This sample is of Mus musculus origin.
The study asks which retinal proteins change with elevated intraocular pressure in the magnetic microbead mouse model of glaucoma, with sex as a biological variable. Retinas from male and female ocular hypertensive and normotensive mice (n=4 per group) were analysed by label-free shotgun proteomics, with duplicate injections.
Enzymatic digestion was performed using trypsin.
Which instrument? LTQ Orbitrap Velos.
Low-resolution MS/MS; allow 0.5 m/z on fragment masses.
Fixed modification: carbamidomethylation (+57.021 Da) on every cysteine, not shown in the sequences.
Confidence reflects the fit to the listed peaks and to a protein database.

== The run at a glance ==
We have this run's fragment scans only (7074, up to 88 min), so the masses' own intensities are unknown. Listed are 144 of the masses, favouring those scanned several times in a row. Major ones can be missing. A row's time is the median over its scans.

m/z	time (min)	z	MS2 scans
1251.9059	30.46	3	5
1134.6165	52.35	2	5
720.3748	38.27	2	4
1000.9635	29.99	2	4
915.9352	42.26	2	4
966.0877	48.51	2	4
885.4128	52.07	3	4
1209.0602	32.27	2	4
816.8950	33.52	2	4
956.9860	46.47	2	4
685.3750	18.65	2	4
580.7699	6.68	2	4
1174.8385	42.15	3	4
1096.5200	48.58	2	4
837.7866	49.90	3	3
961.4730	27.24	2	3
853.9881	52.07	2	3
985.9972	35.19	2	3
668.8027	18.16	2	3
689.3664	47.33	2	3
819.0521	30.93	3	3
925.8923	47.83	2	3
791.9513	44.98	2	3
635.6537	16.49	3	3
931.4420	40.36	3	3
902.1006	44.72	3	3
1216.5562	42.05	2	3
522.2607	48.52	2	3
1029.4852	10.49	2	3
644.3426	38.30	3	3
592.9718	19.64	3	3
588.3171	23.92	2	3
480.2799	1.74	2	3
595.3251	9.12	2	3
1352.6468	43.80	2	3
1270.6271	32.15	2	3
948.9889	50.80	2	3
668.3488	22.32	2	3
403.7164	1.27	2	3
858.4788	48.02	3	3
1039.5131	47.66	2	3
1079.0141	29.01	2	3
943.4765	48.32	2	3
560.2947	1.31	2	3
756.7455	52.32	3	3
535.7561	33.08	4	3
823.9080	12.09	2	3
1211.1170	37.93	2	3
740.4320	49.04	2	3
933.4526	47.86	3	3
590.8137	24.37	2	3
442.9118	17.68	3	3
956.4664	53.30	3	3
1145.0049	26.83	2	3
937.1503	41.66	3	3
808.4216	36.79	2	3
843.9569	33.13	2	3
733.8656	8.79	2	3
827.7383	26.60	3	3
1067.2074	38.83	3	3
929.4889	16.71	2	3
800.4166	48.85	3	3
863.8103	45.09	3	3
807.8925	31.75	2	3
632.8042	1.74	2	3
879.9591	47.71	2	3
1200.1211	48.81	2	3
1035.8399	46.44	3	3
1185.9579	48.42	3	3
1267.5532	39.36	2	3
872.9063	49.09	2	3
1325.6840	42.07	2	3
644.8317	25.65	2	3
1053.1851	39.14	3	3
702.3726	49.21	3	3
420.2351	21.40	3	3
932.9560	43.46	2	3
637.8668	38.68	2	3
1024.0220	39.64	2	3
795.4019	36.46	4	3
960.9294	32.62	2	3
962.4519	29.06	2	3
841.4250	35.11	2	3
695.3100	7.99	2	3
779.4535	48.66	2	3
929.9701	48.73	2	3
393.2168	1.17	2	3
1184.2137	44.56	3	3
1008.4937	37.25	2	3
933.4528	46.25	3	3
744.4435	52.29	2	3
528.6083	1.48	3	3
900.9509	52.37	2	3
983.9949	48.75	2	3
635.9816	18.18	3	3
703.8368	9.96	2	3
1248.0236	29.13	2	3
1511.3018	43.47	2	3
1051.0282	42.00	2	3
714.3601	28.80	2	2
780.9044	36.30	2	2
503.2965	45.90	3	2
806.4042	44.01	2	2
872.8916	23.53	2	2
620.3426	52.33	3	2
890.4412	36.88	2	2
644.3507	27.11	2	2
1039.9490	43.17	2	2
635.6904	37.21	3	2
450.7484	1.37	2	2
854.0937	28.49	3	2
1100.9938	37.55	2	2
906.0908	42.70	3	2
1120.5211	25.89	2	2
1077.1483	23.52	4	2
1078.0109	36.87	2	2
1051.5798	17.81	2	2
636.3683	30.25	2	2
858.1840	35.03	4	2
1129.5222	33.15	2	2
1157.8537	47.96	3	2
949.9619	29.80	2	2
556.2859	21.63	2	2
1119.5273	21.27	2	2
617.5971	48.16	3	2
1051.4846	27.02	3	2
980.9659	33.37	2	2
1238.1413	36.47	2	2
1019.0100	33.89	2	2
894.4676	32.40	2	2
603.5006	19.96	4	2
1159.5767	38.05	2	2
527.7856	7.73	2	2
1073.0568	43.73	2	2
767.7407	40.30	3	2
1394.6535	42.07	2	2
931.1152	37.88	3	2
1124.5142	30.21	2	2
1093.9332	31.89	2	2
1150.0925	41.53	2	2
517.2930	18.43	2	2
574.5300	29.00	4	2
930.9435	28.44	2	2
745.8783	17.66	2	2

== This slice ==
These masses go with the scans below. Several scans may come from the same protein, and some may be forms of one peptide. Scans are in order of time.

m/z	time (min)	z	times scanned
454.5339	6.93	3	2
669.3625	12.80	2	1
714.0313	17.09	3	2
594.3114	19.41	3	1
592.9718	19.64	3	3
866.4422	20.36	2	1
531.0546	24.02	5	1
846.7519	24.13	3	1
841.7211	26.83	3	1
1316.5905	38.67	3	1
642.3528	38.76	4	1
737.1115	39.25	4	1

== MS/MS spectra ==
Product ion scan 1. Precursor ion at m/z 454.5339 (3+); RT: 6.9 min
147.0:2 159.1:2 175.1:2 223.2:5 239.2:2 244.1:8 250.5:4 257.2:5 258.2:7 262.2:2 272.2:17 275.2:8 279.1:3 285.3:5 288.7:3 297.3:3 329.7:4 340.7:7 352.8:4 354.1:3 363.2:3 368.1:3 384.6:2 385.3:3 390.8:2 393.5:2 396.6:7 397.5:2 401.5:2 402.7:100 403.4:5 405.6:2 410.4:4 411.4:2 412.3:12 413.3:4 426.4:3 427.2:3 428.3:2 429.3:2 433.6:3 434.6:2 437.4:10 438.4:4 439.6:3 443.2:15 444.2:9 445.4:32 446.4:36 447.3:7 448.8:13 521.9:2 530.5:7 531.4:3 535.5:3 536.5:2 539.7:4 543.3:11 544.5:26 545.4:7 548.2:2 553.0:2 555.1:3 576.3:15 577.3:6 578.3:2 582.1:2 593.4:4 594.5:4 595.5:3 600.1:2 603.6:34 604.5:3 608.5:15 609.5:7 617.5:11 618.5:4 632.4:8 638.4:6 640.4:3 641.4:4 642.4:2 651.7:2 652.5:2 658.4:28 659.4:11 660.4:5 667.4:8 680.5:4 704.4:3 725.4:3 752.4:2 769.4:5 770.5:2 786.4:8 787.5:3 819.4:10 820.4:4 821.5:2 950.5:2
Identified fragments:
272.2: y4(2+)
275.2: y2
285.3: b2
329.7: y5(2+)
352.8: b5(2+)
402.7: y9(3+)
412.3: y3
413.3: y3 M+1
427.2: b3-H2O
445.4: b3
448.8: p-H2O(3+)
543.3: y4
544.5: b8(2+)
576.3: b4
577.3: b4 M+1
603.6: y9(2+)
608.5: b9(2+)
658.4: y5
659.4: y5 M+1
704.4: b5
786.4: y6
787.5: y6 M+1
819.4: b6
820.4: b6 M+1
950.5: b7
First choice: RQCMQDMHQK
Reliability: confident
Alternative assignments: none close
From: Phosducin (Pdc, Q9QW08)

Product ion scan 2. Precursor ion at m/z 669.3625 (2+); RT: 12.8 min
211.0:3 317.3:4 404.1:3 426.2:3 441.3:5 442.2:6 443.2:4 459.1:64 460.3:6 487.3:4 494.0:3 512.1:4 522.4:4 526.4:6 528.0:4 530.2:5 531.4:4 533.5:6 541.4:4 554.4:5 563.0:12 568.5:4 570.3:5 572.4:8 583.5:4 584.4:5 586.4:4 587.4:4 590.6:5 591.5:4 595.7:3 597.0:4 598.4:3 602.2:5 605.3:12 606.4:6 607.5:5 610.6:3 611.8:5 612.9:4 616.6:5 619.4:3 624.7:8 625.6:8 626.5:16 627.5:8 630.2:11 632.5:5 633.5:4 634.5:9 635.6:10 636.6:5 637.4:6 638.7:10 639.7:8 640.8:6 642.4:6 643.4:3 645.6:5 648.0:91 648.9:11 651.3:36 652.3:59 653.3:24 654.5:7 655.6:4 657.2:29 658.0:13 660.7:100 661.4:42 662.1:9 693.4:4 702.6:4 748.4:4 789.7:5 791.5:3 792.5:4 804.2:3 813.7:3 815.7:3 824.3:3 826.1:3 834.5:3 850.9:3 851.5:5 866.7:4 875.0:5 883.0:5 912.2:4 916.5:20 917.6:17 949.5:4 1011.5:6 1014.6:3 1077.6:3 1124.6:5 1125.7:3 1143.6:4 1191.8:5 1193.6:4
Identified fragments: no assignments
First choice: not identified

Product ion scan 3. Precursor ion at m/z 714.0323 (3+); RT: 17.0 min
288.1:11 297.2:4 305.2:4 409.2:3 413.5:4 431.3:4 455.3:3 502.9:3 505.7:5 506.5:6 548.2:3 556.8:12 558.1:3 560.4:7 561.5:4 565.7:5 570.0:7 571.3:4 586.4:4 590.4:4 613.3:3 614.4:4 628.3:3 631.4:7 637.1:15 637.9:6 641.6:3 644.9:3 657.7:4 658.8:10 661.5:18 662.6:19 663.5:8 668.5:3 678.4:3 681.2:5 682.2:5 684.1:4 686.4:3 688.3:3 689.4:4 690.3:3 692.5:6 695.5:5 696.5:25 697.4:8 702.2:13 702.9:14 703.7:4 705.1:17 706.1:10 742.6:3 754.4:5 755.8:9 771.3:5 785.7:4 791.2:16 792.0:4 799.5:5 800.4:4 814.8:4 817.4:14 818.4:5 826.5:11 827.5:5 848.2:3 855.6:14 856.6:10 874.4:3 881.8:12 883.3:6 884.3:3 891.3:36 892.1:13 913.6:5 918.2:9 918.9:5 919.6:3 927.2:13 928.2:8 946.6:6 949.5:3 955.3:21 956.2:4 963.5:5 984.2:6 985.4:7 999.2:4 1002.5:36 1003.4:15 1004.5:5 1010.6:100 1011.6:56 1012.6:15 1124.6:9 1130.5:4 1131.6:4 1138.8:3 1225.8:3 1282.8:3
Identified fragments:
288.1: y2
431.3: b4
556.8: b11-H2O(2+)
560.4: b5
613.3: b6-H2O
631.4: b6
637.1: y18(3+)
662.6: y12(2+)
688.3: b7
755.8: y14(2+)
791.2: y15(2+)
817.4: b8
818.4: b8 M+1
826.5: y7
827.5: y7 M+1
855.6: y16(2+)
874.4: b9
891.3: y17(2+)
913.6: y8
927.2: b18(2+)
955.3: y18(2+)
1002.5: b10
1003.4: b10 M+1
1010.6: y9
1011.6: y9 M+1
1130.5: b11
1131.6: b11 M+1
1138.8: y10
First choice: CAKAEAGEGQKPSPAQLELR
Reliability: confident
Alternative assignments: none close
From: Pyridoxal kinase (Pdxk, Q8K183)

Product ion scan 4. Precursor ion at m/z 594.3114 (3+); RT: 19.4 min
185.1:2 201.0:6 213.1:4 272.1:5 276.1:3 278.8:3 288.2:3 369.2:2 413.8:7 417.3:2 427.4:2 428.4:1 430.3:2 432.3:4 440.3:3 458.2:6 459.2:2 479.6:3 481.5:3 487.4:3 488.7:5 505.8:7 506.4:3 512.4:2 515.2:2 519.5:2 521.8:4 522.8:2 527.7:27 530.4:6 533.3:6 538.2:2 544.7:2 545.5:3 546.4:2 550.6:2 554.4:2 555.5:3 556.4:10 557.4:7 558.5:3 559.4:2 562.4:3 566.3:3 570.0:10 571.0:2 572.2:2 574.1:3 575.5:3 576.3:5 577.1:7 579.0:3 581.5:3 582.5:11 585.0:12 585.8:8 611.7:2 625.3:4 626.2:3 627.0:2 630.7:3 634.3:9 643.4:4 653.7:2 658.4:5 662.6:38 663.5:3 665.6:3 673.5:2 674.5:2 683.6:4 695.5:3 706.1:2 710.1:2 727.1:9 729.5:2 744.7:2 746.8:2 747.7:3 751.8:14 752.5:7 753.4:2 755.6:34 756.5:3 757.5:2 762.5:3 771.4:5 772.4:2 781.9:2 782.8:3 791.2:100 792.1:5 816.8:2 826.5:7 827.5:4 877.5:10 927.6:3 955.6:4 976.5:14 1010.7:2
Compared with scan 3, the neutral mass is about 359.16 Da lighter. Recurring here: scan 3's y2, y7, y9, y12(2+), y14(2+) and y15(2+). Shifted by that mass: scan 3's b5 to 201.0 (b2 here), b6 to 272.1 (b3 here), b8 to 458.2 (b5 here), b10 to 643.4 (b7 here), b11 to 771.4 (b8 here).
Identified fragments:
201.0: b2
272.1: b3
288.2: y2
458.2: b5
459.2: b5 M+1
527.7: y15(3+)
530.4: y4
570.0: y10(2+)
634.3: y11(2+)
643.4: b7
658.4: y5
662.6: y12(2+)
727.1: y13(2+)
729.5: y6
755.6: y14(2+)
771.4: b8
772.4: b8 M+1
791.2: y15(2+)
826.5: y7
827.5: y7 M+1
955.6: b10
1010.7: y9
First choice: AEAGEGQKPSPAQLELR
Reliability: confident
Alternative assignments: none close
From: Pyridoxal kinase (Pdxk, Q8K183)

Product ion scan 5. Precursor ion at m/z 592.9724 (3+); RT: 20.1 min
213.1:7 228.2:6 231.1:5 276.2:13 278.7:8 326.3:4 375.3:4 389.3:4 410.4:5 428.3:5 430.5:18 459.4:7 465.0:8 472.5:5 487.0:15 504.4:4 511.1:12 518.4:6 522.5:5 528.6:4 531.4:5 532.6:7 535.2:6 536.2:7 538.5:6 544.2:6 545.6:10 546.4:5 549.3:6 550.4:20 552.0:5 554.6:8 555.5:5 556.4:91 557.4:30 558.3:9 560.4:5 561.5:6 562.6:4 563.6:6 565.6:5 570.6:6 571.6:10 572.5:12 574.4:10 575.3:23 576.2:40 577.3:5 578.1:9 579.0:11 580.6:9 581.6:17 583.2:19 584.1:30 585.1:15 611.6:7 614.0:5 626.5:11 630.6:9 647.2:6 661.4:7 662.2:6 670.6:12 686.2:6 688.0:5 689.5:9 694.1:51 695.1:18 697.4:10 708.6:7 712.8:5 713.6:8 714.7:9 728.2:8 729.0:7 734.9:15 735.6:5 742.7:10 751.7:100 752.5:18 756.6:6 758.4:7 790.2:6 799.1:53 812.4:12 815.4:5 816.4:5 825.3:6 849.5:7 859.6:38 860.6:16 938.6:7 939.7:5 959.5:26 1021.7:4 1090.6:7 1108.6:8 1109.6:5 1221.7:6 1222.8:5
Identified fragments:
276.2: b2
278.7: y5(2+)
389.3: b3
459.4: y4
465.0: y9(2+)
511.1: b9(2+)
518.4: b4
522.5: y10(2+)
554.6: b10(2+)
556.4: y5
557.4: y5 M+1
630.6: y12(2+)
708.6: b13(2+)
751.7: y14(2+)
756.6: y7
849.5: b7
1108.6: b10
1109.6: b10 M+1
1221.7: b11
1222.8: b11 M+1
First choice: FKLESEDGDSIPPSKK
Reliability: confident
Alternative assignments: none close
From: Phosducin (Pdc, Q9QW08)

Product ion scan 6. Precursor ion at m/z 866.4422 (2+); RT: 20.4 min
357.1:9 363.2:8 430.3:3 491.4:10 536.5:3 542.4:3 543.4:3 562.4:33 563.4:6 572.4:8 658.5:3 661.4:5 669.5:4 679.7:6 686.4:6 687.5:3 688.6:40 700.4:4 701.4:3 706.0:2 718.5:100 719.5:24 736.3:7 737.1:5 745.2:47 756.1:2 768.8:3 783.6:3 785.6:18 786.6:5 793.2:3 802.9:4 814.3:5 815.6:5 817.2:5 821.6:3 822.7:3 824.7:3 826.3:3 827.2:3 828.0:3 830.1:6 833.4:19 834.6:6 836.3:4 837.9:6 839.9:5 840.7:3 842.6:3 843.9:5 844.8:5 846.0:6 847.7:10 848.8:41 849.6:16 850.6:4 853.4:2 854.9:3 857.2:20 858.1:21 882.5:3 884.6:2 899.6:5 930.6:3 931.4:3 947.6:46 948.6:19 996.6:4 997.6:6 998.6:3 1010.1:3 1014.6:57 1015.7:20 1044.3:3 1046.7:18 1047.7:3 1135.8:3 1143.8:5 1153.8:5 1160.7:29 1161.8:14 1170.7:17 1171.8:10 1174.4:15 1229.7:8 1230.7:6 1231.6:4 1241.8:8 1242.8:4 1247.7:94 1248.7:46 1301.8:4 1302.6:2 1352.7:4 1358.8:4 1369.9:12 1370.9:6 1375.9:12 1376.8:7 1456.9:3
Identified fragments:
363.2: y3
491.4: y4
562.4: y5
563.4: y5 M+1
572.4: b5
658.5: a6
661.4: y6
669.5: b6-NH3
686.4: b6
687.5: b6 M+1
688.6: y13(2+)
700.4: y7-H2O
718.5: y7
719.5: y7 M+1
745.2: y14(2+)
785.6: b7
786.6: b7 M+1
815.6: y8-H2O
833.4: y8
834.6: y8 M+1
882.5: b8-NH3
899.6: b8
930.6: y9-NH3
947.6: y9
948.6: y9 M+1
996.6: b9-H2O
997.6: b9-NH3
998.6: b9-NH3 M+1
1014.6: b9
1015.7: b9 M+1
1046.7: y10
1047.7: y10 M+1
1153.8: b11-NH3
1160.7: y11
1161.8: y11 M+1
1170.7: b11
1171.8: b11 M+1
1229.7: y12-H2O
1241.8: b12
1242.8: b12 M+1
1247.7: y12
1248.7: y12 M+1
1352.7: b13-NH3
1358.8: y13-NH3
1369.9: b13
1370.9: b13 M+1
1375.9: y13
1376.8: y13 M+1
1456.9: b14
First choice: GWLKSNVNDGVAQSTR
Reliability: confident
Alternative assignments: none close
From: Triosephosphate isomerase (Tpi1, P17751)

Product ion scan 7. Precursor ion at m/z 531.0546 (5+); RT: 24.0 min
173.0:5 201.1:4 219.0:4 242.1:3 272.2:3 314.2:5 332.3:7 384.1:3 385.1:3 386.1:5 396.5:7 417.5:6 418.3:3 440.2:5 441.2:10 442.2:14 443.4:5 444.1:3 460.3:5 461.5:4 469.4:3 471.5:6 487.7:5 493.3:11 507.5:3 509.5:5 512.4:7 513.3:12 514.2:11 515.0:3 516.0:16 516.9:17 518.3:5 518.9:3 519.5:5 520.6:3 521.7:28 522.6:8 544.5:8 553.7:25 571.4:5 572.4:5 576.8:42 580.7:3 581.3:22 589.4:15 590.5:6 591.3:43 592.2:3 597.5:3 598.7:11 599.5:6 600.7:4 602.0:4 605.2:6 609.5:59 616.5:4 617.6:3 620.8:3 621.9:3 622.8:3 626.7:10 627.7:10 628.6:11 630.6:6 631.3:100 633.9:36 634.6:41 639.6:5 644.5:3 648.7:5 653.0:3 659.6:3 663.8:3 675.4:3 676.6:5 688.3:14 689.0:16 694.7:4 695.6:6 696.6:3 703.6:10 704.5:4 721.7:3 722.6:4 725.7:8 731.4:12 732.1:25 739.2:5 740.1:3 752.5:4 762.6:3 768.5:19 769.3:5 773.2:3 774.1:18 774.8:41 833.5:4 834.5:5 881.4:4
Identified fragments:
219.0: b2
442.2: b4-H2O
460.3: b4
516.0: y12(3+)
553.7: y13(3+)
589.4: b5
590.5: b5 M+1
591.3: y14(3+)
631.3: y10-H2O(2+)
731.4: y17(3+)
752.5: b6
881.4: b7
First choice: MSIQEYELIHQDKEDESCLRK
Reliability: confident
Alternative assignments: none close
From: Phosducin (Pdc, Q9QW08)

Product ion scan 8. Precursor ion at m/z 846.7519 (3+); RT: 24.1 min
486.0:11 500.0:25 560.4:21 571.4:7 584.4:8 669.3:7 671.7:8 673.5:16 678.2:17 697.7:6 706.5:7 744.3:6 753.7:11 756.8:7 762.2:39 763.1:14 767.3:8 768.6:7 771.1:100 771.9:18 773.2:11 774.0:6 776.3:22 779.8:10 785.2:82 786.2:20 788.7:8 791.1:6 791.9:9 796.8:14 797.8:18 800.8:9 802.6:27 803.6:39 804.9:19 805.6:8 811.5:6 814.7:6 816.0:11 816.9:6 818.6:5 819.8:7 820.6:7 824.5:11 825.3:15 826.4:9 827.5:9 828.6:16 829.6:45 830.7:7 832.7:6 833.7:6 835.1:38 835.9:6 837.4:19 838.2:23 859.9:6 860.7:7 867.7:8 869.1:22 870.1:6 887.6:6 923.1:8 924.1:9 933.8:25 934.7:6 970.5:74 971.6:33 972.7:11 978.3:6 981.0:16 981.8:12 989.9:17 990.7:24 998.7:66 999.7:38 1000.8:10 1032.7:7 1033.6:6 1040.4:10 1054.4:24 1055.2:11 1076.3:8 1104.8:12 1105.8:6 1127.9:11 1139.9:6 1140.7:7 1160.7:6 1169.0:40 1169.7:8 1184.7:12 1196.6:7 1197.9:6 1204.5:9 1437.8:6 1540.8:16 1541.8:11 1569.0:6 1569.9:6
Identified fragments:
486.0: b10(2+)
500.0: y9(2+)
560.4: y5
584.4: b6
673.5: y6
678.2: b14(2+)
706.5: b15(2+)
771.1: b16(2+)
785.2: y15(2+)
802.6: y7
824.5: b9-H2O
825.3: b9-NH3
826.4: b9-NH3 M+1
933.8: b19(2+)
970.5: b10
971.6: b10 M+1
978.3: y19(2+)
989.9: b20(2+)
998.7: y9
999.7: y9 M+1
1054.4: b21(2+)
1104.8: b22(2+)
1127.9: y22(2+) or y10
1169.0: b23(2+)
1184.7: y11
1196.6: b12
1204.5: b24(2+)
1540.8: b16
1541.8: b16 M+1
1569.0: y15
1569.9: y15 M+1
First choice: GARPSDSNGQPEGTGEPVELKTQAL
Reliability: confident
Alternative assignments: none close
From: Lens fiber major intrinsic protein (Mip, P51180)

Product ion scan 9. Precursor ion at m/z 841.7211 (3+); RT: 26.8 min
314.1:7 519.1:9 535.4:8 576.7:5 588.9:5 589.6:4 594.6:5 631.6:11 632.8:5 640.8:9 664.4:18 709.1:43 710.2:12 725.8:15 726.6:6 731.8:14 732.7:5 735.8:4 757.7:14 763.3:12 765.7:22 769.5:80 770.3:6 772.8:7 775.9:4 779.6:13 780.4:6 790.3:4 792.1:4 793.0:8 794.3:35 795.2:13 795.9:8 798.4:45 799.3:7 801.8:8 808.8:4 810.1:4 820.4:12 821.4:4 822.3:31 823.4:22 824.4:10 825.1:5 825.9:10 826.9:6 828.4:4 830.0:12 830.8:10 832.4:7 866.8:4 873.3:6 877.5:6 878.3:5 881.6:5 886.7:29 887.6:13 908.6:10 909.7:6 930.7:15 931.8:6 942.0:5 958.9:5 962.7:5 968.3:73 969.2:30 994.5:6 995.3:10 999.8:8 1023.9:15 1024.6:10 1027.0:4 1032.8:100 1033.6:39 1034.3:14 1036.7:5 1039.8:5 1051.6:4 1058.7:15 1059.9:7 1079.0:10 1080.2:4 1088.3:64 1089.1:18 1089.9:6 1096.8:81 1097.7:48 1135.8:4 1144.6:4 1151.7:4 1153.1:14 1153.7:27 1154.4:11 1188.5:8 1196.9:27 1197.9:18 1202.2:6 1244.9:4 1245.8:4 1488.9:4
Identified fragments:
314.1: b3-H2O
535.4: y4
664.4: y5
709.1: y11(2+)
765.7: y12(2+)
769.5: y18(3+)
779.6: y6
780.4: y6 M+1
798.4: y19(3+)
822.3: y13(2+)
886.7: y14(2+)
908.6: y7
909.7: y7 M+1
930.7: b15(2+)
968.3: y15(2+)
994.5: b8
995.3: b16(2+)
1032.8: y16(2+)
1036.7: y8
1096.8: y17(2+)
1151.7: y9
1153.1: y18(2+)
1196.9: y19(2+)
First choice: MSIQEYELIHQDKEDESCLR
Reliability: confident
Alternative assignments: none close
From: Phosducin (Pdc, Q9QW08)

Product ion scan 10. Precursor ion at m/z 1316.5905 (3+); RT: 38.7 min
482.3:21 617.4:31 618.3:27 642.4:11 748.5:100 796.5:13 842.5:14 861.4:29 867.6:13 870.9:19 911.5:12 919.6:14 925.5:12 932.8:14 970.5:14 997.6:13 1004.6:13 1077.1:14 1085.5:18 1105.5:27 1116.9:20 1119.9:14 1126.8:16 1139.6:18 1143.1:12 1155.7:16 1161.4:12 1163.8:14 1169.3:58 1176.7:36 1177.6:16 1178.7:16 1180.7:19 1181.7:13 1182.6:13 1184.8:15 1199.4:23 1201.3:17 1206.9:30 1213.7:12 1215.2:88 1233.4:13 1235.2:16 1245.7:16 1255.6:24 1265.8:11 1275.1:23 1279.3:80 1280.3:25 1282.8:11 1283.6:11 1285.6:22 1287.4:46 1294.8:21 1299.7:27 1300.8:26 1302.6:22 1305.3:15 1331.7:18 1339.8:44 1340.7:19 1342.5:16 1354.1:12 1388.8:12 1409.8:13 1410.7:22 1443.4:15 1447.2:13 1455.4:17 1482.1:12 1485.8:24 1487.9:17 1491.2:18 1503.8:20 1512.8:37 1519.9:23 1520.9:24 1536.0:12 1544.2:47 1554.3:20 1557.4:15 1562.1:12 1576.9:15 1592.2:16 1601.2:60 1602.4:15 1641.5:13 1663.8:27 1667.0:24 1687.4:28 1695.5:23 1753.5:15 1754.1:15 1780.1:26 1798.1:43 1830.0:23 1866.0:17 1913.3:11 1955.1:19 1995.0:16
Identified fragments:
617.4: y5
748.5: y6
796.5: b7
861.4: y7
1085.5: y19(2+)
1143.1: y20(2+)
1169.3: y31(3+)
1176.7: y10
1177.6: y10 M+1
1180.7: b10
1181.7: b10 M+1
1215.2: y22(2+)
1255.6: y33(3+)
1279.3: y34(3+)
1305.3: b24(2+)
1339.8: y11
1340.7: y11 M+1
1388.8: b12-H2O
1410.7: y12
1512.8: y27(2+)
1519.9: b13
1520.9: b13 M+1
1544.2: b28(2+)
1576.9: b14 or y28(2+)
1601.2: b29(2+)
1663.8: b15
1753.5: y31(2+)
1798.1: y15
1830.0: b33(2+)
1866.0: b17
1995.0: b18
First choice: [Acetyl]-AAEEPQQQKQEPLGSDSEGVNCLAYDEAIMAQQDR
Reliability: confident
Alternative assignments: none close
From: Ubiquitin thioesterase OTUB1 (Otub1, Q7TQI3)

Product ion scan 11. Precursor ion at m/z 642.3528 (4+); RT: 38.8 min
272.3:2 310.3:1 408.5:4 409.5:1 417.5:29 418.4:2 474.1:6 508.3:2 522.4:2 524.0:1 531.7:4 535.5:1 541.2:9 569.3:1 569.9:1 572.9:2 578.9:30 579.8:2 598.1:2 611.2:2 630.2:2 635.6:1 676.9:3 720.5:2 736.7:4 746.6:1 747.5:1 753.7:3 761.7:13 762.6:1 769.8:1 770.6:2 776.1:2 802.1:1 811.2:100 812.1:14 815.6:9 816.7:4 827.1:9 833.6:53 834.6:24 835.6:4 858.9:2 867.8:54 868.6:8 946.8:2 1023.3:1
Identified fragments:
417.5: y7(2+)
474.1: y8(2+)
508.3: b15(3+)
522.4: y4
541.2: b16(3+)
578.9: b17(3+)
736.7: y6
761.7: b15(2+)
811.2: b16(2+)
815.6: y7-H2O
833.6: y7
834.6: y7 M+1
867.8: b17(2+)
946.8: y8
First choice: IKASNTGAGDRFSTDVLPTLLVYK
Reliability: probable
Alternative assignments: none close
From: Phosducin (Pdc, Q9QW08)

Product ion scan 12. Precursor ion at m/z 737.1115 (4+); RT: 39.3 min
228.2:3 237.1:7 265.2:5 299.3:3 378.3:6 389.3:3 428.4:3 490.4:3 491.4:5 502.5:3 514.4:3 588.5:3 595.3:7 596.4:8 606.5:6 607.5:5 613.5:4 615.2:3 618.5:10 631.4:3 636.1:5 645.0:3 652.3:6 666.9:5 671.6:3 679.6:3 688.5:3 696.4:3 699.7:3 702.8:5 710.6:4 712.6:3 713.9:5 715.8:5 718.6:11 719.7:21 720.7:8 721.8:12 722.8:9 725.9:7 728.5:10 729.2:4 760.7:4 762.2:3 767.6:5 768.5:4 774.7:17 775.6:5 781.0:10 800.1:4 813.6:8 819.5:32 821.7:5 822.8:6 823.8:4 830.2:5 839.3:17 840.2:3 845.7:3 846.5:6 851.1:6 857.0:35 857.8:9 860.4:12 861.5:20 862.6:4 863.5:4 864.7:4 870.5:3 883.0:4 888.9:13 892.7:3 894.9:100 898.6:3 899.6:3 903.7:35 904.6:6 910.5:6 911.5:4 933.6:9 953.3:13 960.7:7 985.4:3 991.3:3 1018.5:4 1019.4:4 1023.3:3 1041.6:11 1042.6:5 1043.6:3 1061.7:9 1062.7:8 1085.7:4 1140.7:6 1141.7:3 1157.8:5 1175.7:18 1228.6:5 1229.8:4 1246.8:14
Identified fragments:
237.1: a2
265.2: b2
378.3: b3
491.4: b4
514.4: y4-H2O
774.7: y14(2+)
781.0: y21(3+)
819.5: y22(3+)
839.3: y15(2+)
857.0: y23(3+)
903.7: y16(2+)
910.5: b8
911.5: b8 M+1
953.3: y17(2+)
1041.6: b9
1140.7: b10
1141.7: b10 M+1
First choice: TYLLDGSCMVEESGTLESQLEATKRK
Reliability: confident
Alternative assignments: none close
From: Spectrin alpha chain, non-erythrocytic 1 (Sptan1, P16546)

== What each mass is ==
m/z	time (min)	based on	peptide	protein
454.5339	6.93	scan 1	RQCMQDMHQK	Pdc
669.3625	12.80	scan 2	unassigned	-
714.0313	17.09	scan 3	CAKAEAGEGQKPSPAQLELR	Pdxk
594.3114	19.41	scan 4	AEAGEGQKPSPAQLELR	Pdxk
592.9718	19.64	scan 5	FKLESEDGDSIPPSKK	Pdc
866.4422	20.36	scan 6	GWLKSNVNDGVAQSTR	Tpi1
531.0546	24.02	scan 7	MSIQEYELIHQDKEDESCLRK	Pdc
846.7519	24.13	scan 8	GARPSDSNGQPEGTGEPVELKTQAL	Mip
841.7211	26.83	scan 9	MSIQEYELIHQDKEDESCLR	Pdc
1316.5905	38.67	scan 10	[Acetyl]-AAEEPQQQKQEPLGSDSEGVNCLAYDEAIMAQQDR	Otub1
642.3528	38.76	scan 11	IKASNTGAGDRFSTDVLPTLLVYK	Pdc
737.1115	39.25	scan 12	TYLLDGSCMVEESGTLESQLEATKRK	Sptan1

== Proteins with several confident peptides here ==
- Scans 1, 5, 7, 9 and 11: 5 peptides of Phosducin (Pdc, Q9QW08). These scans cover residues 32-47, 70-90, 93-102 and 168-191 of its 244 residues.
- Scans 3 and 4: 2 peptides of Pyridoxal kinase (Pdxk, Q8K183). These scans cover residues 273-292 of its 312 residues.